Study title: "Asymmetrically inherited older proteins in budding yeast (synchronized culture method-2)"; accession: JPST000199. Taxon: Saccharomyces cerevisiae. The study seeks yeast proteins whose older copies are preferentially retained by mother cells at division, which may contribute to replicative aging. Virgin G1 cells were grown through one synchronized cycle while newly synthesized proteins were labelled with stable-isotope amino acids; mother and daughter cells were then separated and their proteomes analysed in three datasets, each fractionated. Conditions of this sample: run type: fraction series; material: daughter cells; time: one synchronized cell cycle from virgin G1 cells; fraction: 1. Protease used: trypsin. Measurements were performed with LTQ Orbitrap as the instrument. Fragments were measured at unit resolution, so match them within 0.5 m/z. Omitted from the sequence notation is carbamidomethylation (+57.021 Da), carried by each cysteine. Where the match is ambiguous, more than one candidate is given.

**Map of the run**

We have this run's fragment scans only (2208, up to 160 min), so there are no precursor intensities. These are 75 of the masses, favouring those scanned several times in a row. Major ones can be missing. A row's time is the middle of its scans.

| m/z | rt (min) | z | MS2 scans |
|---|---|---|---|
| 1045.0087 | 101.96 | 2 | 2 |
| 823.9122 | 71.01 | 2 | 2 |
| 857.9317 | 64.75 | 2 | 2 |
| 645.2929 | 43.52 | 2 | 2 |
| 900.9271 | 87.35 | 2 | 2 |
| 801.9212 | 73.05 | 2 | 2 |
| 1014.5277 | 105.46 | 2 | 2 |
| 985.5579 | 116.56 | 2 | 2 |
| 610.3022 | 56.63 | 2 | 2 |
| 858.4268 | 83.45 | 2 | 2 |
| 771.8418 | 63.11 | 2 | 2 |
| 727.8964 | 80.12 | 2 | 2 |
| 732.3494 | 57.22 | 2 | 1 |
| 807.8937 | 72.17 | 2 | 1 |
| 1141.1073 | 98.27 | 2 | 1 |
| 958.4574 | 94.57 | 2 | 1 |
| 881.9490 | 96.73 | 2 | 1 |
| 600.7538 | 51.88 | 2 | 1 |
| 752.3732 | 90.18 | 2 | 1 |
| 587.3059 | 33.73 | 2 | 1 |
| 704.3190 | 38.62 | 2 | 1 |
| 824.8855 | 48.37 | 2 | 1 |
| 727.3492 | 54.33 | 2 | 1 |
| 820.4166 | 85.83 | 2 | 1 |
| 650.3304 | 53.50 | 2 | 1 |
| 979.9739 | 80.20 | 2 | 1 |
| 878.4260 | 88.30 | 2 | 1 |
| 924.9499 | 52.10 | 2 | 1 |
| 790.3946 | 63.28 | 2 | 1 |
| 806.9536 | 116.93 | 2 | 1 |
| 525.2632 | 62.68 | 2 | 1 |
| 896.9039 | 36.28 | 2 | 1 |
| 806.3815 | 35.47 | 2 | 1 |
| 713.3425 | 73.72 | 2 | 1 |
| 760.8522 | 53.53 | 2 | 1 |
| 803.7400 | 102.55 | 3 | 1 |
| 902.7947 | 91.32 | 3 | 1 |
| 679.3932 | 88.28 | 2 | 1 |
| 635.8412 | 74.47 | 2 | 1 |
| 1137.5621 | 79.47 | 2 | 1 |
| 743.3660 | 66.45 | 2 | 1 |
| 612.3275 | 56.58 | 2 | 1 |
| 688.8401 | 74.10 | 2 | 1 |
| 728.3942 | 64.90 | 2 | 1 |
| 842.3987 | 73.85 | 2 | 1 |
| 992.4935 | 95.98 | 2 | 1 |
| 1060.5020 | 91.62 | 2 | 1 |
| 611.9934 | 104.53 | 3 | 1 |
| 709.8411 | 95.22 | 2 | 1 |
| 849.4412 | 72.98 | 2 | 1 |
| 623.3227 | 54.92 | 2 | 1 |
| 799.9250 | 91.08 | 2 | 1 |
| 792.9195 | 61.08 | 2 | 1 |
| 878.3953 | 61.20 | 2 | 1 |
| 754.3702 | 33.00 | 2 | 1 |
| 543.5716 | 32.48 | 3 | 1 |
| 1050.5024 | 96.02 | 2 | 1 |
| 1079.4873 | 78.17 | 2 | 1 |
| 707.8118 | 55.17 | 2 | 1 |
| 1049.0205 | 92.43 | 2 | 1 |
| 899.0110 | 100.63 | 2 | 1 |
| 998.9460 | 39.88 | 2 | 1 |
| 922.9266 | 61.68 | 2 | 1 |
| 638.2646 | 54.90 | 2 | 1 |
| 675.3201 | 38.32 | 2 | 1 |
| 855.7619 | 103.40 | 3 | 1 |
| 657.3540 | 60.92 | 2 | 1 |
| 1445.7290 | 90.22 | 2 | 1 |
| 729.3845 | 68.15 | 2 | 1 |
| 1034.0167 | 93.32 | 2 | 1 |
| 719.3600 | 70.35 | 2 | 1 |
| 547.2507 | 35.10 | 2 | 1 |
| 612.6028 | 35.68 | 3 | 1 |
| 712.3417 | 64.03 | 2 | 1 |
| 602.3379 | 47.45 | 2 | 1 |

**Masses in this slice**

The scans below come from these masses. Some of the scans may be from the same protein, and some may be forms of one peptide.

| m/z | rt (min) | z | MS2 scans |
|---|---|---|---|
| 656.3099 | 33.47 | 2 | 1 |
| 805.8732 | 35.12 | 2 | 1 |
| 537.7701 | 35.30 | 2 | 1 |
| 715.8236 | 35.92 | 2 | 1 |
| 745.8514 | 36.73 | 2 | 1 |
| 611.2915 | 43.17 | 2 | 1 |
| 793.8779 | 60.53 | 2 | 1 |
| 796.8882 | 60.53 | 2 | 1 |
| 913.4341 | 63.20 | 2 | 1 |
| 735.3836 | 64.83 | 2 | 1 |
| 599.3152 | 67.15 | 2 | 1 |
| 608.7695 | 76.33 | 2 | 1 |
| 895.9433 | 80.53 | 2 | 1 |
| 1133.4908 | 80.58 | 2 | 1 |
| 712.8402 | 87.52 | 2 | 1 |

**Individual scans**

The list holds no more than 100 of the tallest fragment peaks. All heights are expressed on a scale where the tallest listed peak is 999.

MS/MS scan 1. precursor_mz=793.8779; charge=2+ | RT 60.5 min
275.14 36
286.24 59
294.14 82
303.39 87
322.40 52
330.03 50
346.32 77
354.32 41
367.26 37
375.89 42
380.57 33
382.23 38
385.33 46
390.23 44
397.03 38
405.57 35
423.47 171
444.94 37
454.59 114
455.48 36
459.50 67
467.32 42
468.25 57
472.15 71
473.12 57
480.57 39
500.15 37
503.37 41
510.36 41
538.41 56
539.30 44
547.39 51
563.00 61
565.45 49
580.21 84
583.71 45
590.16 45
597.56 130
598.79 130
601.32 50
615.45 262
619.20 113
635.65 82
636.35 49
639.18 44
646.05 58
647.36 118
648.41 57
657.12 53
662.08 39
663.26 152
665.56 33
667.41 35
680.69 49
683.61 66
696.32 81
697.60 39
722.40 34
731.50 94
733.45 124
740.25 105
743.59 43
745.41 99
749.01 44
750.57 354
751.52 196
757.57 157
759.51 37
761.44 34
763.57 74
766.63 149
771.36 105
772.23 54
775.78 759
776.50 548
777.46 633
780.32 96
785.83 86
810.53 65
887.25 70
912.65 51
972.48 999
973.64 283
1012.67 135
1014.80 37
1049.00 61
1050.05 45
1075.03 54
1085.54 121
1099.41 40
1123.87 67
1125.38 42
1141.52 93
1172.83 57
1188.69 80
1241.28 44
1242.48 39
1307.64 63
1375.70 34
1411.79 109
Fragment assignments:
275.14 y2
346.32 y3
397.03 b4-H2O
615.45 b6
663.26 y6
972.48 y9
973.64 y9 M+1
1085.54 y10
1125.38 b11-NH3
Top hit: DGNQSLPDPMSVAQK (confident, 98%)

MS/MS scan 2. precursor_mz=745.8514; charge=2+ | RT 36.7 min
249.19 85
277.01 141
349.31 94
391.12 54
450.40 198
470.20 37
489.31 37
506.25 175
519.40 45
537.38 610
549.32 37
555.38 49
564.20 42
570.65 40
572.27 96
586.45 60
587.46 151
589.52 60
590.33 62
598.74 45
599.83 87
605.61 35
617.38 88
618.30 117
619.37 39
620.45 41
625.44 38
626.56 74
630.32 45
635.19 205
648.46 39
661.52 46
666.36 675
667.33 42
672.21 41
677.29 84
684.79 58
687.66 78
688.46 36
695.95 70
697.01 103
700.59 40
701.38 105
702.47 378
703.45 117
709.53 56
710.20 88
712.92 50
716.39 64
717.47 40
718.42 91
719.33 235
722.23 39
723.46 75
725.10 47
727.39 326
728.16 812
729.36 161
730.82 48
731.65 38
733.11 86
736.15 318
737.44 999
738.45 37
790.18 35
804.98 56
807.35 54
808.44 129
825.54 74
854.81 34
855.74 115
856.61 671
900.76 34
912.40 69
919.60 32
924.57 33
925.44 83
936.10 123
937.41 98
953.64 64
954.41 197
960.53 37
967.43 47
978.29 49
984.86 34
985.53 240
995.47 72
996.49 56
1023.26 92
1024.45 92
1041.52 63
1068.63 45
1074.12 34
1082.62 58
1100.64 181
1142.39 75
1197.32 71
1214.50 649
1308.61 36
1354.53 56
Fragment assignments:
249.19 a2
277.01 b2
391.12 b3
489.31 b4-NH3
506.25 b4
617.38 b5-H2O
618.30 b5-NH3
619.37 b5-NH3 M+1
635.19 b5
856.61 y8
967.43 y9-H2O
985.53 y9
1082.62 y10-H2O
1100.64 y10
1214.50 y11
Top hit: FENDELAESTTTK[Label:13C(6)] (unlikely, 35%)

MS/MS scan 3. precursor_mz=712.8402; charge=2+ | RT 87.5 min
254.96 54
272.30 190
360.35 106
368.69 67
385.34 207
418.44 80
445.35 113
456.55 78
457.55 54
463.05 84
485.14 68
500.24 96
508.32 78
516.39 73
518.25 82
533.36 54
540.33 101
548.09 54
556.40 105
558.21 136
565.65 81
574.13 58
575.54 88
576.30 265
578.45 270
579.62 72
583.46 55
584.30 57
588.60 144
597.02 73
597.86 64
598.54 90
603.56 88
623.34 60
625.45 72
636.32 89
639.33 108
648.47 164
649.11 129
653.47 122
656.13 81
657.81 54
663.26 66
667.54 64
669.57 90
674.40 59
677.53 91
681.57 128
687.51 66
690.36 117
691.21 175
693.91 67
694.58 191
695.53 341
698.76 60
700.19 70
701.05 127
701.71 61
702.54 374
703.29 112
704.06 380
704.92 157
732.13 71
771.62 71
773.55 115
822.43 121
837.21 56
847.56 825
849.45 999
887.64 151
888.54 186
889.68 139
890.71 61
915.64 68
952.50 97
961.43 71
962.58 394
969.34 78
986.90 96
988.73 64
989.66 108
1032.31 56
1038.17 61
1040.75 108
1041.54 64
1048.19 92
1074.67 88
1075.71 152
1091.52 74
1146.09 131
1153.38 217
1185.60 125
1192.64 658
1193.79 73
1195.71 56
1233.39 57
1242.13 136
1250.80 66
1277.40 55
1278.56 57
Fragment assignments:
360.35 y3
558.21 b5-H2O
576.30 b5
597.02 y10++
702.54 y6
704.06 prec-H2O++
849.45 y7
952.50 b8
962.58 y8
1192.64 y10
1193.79 y10 M+1
1278.56 b11
Top hit: TMDDIFNDIVNK (confident, 99%)

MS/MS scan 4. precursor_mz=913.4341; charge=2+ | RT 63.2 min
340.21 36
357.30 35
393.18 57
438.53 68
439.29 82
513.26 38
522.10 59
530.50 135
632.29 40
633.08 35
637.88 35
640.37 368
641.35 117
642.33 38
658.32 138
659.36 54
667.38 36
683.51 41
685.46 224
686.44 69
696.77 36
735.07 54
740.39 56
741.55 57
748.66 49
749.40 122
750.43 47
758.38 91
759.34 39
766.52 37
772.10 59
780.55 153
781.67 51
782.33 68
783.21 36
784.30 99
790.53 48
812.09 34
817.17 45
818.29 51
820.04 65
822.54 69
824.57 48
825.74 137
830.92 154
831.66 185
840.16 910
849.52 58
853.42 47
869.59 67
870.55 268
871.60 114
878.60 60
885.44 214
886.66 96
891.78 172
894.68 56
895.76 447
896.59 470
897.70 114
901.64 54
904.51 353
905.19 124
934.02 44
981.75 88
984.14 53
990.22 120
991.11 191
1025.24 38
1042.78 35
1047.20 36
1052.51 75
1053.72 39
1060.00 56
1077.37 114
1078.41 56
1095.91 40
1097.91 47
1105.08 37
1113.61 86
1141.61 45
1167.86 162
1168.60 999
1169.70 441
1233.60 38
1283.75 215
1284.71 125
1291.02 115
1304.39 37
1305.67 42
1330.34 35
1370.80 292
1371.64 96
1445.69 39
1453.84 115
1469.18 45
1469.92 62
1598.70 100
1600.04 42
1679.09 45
Fragment assignments:
340.21 b3-NH3
357.30 b3
393.18 y3
439.29 b4-NH3
640.37 b6-H2O
658.32 b6
659.36 b6 M+1
667.38 y5-H2O
685.46 y5
686.44 y5 M+1
766.52 y6-H2O
784.30 y6
824.57 b8-H2O
849.52 y15++
885.44 y7
904.51 prec-H2O++
1042.78 b10
1113.61 a11
1141.61 b11
1168.60 y10
1169.70 y10 M+1
1283.75 y11
1284.71 y11 M+1
1370.80 y12
1371.64 y12 M+1
1469.92 y13
1598.70 y14
Top hit: QVEVSDPSVTVYEMDK (confident, 99%)

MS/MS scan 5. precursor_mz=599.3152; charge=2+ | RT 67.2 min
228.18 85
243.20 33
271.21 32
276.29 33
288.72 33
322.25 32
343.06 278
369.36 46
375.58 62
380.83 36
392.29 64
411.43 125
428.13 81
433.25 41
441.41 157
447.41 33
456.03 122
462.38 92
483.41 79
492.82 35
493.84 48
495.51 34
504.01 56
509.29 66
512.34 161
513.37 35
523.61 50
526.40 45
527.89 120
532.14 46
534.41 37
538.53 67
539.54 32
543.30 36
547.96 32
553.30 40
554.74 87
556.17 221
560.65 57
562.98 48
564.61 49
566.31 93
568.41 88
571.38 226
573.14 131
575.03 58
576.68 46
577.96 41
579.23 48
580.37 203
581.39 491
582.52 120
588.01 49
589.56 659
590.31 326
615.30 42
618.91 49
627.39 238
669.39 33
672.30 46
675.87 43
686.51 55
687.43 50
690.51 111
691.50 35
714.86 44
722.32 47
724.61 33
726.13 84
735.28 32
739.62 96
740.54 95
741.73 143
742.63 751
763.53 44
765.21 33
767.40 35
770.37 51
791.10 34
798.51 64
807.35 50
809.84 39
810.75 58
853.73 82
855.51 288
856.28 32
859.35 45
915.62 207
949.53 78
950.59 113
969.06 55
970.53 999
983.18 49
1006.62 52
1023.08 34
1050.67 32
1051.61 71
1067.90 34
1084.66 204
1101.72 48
Fragment assignments:
228.18 b2
276.29 y2-H2O
343.06 b3
428.13 y7++ or a4
441.41 y3
512.34 y4
513.37 y4 M+1
553.30 b5-H2O
571.38 b5
627.39 y5
669.39 b6-NH3
742.63 y6
855.51 y7
970.53 y8
1084.66 y9
Top hit: INDIDDAFLR[Label:13C(6)] (confident, 99%)

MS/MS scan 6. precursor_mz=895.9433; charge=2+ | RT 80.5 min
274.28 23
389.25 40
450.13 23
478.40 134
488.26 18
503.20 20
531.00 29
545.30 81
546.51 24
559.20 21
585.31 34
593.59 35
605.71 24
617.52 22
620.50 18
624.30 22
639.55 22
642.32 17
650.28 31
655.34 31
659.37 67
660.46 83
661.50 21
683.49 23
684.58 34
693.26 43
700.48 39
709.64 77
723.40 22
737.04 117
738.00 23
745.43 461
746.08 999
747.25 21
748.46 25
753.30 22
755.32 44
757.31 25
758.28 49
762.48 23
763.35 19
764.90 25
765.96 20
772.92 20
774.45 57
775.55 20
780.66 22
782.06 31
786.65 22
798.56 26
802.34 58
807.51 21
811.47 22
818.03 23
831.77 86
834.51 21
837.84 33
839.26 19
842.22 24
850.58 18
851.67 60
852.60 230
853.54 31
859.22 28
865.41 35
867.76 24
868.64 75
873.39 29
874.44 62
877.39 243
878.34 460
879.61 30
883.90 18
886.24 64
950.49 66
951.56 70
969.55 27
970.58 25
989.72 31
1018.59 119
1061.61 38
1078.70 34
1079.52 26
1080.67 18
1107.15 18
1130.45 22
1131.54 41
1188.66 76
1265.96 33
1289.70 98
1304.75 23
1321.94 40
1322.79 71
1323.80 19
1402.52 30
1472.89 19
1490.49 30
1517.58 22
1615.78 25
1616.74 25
Fragment assignments:
274.28 y2
389.25 y3
585.31 b5-H2O
617.52 y5
642.32 b6-H2O
660.46 b6
661.50 b6 M+1
745.43 y6
831.77 y14++
1018.59 y8
1131.54 y9
1188.66 y10
1289.70 y11
Top hit: EMLQTGIICQDLDVR (confident, 99%)

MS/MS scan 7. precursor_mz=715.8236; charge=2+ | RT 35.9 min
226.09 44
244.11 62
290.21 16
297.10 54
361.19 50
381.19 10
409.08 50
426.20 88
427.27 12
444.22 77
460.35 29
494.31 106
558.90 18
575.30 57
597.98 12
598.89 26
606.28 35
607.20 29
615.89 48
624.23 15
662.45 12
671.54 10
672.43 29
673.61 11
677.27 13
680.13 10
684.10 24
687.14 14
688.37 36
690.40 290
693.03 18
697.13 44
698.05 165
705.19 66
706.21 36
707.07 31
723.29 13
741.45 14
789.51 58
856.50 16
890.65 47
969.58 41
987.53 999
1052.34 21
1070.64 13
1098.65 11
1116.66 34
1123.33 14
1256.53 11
Fragment assignments:
290.21 y2
297.10 b3-H2O
361.19 y3
426.20 b4-H2O
444.22 b4
460.35 y4
494.31 y9++
575.30 y5
615.89 y11++
672.43 y6-H2O
673.61 y6-H2O M+1
690.40 y6
741.45 b7
789.51 y7
856.50 b8
890.65 y8
969.58 y9-H2O
987.53 y9
1116.66 y10
Top hit: EANEPTVDDVADR (confident, 99%)

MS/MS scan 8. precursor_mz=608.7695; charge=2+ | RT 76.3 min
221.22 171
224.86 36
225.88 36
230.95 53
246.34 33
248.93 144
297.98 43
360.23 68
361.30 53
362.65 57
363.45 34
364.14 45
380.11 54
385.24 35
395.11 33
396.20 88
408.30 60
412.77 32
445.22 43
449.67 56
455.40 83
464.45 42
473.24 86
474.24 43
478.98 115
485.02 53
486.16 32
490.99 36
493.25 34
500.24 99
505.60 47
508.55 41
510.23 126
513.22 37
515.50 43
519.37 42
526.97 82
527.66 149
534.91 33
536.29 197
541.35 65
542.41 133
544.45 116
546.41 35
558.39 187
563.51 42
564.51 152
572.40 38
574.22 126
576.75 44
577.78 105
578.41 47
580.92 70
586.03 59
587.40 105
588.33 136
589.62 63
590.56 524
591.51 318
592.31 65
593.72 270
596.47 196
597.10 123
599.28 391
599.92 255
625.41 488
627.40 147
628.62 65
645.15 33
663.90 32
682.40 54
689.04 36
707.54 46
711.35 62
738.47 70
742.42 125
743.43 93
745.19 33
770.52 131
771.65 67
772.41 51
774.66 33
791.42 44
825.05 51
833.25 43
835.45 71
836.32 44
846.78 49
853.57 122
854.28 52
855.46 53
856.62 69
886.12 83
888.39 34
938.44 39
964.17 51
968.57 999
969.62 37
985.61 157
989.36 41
Fragment assignments:
221.22 a2
364.14 b3
510.23 y4
558.39 y9++
574.22 b5-H2O
599.28 prec-H2O++
625.41 y5
707.54 b6
738.47 y6
853.57 y7
968.57 y8
969.62 y8 M+1
985.61 b8
Top hit: TFDDIDFMGR (confident, 99%)

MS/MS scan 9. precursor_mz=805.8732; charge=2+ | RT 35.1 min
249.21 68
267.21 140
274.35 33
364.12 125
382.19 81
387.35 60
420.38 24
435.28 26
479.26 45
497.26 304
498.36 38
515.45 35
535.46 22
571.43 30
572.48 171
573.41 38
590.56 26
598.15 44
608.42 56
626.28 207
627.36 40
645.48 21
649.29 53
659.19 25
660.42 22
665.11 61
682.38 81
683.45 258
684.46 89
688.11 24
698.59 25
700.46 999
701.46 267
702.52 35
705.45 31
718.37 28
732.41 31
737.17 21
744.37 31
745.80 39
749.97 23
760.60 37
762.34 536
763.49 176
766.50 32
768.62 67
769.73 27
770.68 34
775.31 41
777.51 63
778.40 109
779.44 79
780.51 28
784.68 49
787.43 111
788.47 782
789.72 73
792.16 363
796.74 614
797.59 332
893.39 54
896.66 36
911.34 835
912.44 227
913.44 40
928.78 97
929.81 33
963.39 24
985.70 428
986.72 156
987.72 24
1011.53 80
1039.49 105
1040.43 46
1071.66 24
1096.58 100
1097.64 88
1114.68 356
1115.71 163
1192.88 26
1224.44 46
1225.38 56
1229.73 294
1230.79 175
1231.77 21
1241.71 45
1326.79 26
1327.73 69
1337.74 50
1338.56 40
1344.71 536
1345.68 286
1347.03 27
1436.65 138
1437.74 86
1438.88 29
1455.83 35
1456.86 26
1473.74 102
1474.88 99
Fragment assignments:
249.21 b2-H2O
267.21 b2
274.35 y2
364.12 b3-H2O
382.19 b3
387.35 y3
479.26 b4-H2O
497.26 b4
515.45 y4
572.48 y5
573.41 y5 M+1
608.42 b5-H2O
626.28 b5
627.36 b5 M+1
683.45 y6-NH3 or b6
700.46 y6
701.46 y6 M+1
778.40 b7-H2O
796.74 prec-H2O++
893.39 b8-H2O
911.34 b8
912.44 b8 M+1
928.78 y8
929.81 y8 M+1
985.70 y9
986.72 y9 M+1
1011.53 a9
1039.49 b9
1040.43 b9 M+1
1096.58 b10
1114.68 y10
1115.71 y10 M+1
1229.73 y11
1230.79 y11 M+1
1326.79 y12-H2O
1327.73 y12-NH3
1337.74 b12
1338.56 b12 M+1
1344.71 y12
1345.68 y12 M+1
1436.65 b13
1437.74 b13 M+1
1455.83 y13-H2O
1456.86 y13-H2O M+1
1473.74 y13
1474.88 y13 M+1
Top hit: HEDDEGIDQGQIVR (confident, 99%)

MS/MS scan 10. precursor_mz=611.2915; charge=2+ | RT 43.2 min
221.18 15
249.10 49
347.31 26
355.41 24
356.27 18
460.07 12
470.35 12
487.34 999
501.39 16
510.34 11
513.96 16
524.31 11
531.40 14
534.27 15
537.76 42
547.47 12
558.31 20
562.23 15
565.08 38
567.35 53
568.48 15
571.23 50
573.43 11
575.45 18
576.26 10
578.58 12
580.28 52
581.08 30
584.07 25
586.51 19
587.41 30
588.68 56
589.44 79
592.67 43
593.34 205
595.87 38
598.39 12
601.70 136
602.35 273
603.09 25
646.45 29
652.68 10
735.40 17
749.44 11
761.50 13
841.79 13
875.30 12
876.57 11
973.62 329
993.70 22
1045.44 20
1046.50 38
Fragment assignments:
249.10 b2
347.31 y3
487.34 y9++
537.76 y10++
602.35 prec-H2O++
646.45 y6
973.62 y9
Top hit: FTPDDDALATR (confident, 99%)

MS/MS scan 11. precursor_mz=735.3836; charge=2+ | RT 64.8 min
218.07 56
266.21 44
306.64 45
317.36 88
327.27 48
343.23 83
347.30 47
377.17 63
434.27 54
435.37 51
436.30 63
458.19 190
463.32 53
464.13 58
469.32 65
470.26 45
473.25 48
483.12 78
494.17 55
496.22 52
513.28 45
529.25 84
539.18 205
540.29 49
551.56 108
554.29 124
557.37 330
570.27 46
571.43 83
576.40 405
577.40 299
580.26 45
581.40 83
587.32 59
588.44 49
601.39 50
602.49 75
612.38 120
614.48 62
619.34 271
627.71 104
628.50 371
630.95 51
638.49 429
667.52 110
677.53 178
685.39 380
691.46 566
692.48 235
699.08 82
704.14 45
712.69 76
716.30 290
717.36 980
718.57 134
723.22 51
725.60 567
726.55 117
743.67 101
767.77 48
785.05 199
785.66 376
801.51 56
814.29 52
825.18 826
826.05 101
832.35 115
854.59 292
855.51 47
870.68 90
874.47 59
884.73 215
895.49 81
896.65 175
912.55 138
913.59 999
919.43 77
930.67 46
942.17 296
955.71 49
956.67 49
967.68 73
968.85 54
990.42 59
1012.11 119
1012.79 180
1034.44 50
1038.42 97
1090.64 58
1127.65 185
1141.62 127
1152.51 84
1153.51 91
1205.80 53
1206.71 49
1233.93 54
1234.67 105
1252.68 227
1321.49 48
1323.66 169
Fragment assignments:
343.23 b3
436.30 y4
458.19 b4
529.25 a5
551.56 y5
557.37 b5
628.50 y11++
638.49 y6
685.39 b6
785.66 y7
832.35 b7
913.59 y8
919.43 b8
1012.79 y9
1034.44 b9
1127.65 y10
Top hit: VDQDVQFSDLVAK[Label:13C(6)] (confident, 99%)

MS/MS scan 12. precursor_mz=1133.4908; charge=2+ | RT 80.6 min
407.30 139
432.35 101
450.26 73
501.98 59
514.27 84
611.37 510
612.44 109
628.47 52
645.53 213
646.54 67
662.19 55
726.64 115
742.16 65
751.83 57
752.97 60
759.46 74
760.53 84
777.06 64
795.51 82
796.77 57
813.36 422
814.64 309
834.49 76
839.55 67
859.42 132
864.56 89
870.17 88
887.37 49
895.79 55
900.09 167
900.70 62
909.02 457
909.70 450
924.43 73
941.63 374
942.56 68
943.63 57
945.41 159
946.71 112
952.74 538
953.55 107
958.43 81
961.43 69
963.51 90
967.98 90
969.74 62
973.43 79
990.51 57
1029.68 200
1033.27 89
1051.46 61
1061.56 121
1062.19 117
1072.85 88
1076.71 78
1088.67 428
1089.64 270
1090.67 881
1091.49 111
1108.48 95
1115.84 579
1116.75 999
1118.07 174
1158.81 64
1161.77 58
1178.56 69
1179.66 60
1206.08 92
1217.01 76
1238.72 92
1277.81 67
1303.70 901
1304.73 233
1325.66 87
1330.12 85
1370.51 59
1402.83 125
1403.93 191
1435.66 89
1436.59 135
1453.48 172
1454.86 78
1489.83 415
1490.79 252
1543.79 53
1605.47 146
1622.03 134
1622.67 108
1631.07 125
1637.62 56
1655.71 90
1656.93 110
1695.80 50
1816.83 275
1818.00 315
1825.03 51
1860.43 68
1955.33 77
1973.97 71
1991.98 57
Fragment assignments:
407.30 y3
432.35 b5-H2O
450.26 b5
611.37 y5
612.44 y5 M+1
662.19 b7
726.64 y6
759.46 b8-H2O
795.51 y7-H2O
813.36 y7
864.56 b9
900.09 y16-H2O++
909.02 y16++
924.43 y8-NH3
941.63 y8
942.56 y8 M+1
945.41 b10-H2O
952.74 y17++
963.51 b10
1061.56 y19++
1088.67 y9
1089.64 y9 M+1
1178.56 b12
1179.66 b12 M+1
1303.70 y11
1304.73 y11 M+1
1325.66 b13
1402.83 y12
1435.66 b14-H2O
1436.59 b14-NH3
1453.48 b14
1489.83 y13
1490.79 y13 M+1
1637.62 b16-H2O
1655.71 b16
1695.80 b17-NH3
1816.83 y16
1818.00 y16 M+1
1973.97 b19-NH3
Top hit: GSAFSPDDSVSQFQSDGFMTR (confident, 99%)

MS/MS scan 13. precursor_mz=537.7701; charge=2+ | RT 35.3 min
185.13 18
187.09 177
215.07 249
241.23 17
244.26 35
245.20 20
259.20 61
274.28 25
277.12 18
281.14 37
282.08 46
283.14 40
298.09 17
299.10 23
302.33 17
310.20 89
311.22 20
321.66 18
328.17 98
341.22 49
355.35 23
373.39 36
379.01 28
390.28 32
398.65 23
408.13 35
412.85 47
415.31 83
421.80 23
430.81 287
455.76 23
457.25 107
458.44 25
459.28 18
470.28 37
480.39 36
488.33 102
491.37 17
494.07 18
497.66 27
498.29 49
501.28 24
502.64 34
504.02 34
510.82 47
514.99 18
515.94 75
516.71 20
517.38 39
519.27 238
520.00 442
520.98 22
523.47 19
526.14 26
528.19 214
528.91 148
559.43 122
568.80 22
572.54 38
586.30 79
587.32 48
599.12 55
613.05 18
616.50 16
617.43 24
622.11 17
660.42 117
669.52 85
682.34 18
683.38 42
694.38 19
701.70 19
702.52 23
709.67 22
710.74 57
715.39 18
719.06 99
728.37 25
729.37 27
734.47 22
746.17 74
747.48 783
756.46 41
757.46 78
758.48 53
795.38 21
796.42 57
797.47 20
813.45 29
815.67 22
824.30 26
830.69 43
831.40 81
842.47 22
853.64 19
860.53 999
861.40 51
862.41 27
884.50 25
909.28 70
Fragment assignments:
187.09 a2
215.07 b2
244.26 y2
310.20 b3-H2O
328.17 b3
373.39 y3
415.31 b4
430.81 y8++
470.28 y4-H2O
488.33 y4
498.29 b5-H2O
528.91 prec-H2O++
559.43 y5
660.42 y6
702.52 b7
747.48 y7
813.45 b8-H2O
831.40 b8
842.47 y8-H2O
860.53 y8
861.40 y8 M+1
Top hit: DVISTADEPK (confident, 99%)

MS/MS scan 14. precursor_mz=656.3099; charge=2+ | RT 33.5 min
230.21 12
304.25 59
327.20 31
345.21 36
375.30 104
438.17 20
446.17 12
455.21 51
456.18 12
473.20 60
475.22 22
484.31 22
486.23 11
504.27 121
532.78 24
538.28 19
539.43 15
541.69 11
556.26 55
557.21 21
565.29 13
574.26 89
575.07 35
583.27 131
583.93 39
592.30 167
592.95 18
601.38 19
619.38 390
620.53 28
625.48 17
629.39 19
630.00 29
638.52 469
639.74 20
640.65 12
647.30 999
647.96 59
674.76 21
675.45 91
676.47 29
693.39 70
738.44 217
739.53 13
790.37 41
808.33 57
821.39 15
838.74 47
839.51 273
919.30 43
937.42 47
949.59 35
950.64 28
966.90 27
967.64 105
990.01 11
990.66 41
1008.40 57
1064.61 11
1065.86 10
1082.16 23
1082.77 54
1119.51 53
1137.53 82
Fragment assignments: nothing assigned
Top hit: no peptide assigned

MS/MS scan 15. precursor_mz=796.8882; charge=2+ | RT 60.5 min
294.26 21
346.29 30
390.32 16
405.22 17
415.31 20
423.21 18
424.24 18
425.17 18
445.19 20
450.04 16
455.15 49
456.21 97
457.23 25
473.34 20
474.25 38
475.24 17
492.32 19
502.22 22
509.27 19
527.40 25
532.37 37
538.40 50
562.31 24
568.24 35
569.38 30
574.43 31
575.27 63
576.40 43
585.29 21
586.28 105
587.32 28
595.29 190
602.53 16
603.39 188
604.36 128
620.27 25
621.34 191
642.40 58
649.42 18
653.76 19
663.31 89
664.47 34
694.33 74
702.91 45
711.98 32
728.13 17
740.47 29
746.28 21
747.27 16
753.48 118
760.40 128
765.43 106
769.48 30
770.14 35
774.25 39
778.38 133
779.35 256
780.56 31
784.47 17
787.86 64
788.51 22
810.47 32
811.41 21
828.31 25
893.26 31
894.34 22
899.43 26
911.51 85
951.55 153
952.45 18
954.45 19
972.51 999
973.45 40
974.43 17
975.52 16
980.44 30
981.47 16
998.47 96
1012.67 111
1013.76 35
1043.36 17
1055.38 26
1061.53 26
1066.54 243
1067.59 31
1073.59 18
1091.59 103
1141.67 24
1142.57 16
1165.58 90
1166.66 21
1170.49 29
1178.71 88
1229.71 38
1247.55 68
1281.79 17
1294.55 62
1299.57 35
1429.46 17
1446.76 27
Fragment assignments:
415.31 b4
474.25 a5
502.22 b5
538.40 y5
694.33 b7-H2O
810.47 b8-NH3
811.41 b8-NH3 M+1
1055.38 b10
1091.59 y10
1178.71 y11
1294.55 b13-H2O
Top hit: DGNQSLPDPMSVAQK[Label:13C(6)] (possible, 40%)

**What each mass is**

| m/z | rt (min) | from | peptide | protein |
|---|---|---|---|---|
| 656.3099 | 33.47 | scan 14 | unknown | - |
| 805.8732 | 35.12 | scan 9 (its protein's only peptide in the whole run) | HEDDEGIDQGQIVR | ENT1 (rests on one peptide) |
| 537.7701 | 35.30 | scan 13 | DVISTADEPK | SYH1 |
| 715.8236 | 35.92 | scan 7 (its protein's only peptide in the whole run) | EANEPTVDDVADR | YPR148C (rests on one peptide) |
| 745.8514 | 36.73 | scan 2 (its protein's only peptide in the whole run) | FENDELAESTTTK[Label:13C(6)] (only a guess) | LRP1, if the peptide is right (rests on one peptide) |
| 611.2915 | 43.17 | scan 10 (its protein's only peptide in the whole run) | FTPDDDALATR | TKL2 (rests on one peptide) |
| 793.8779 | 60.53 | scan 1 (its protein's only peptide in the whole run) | DGNQSLPDPMSVAQK | LEU9 (rests on one peptide) |
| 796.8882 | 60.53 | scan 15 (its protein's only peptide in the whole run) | DGNQSLPDPMSVAQK[Label:13C(6)] (only a guess) | LEU9, if the peptide is right (rests on one peptide) |
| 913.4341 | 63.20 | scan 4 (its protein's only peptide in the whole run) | QVEVSDPSVTVYEMDK | THP2 (rests on one peptide) |
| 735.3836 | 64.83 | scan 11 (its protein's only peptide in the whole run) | VDQDVQFSDLVAK[Label:13C(6)] | MRPL13 (rests on one peptide) |
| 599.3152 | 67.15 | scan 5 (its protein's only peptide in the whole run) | INDIDDAFLR[Label:13C(6)] | MSP1 (rests on one peptide) |
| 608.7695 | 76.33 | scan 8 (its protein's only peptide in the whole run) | TFDDIDFMGR | PSP1 (rests on one peptide) |
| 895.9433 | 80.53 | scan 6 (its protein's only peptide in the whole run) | EMLQTGIICQDLDVR | EMC3 (rests on one peptide) |
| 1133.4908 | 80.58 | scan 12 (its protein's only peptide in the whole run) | GSAFSPDDSVSQFQSDGFMTR | AVT1 (rests on one peptide) |
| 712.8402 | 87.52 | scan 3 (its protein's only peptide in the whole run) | TMDDIFNDIVNK | SEC15 (rests on one peptide) |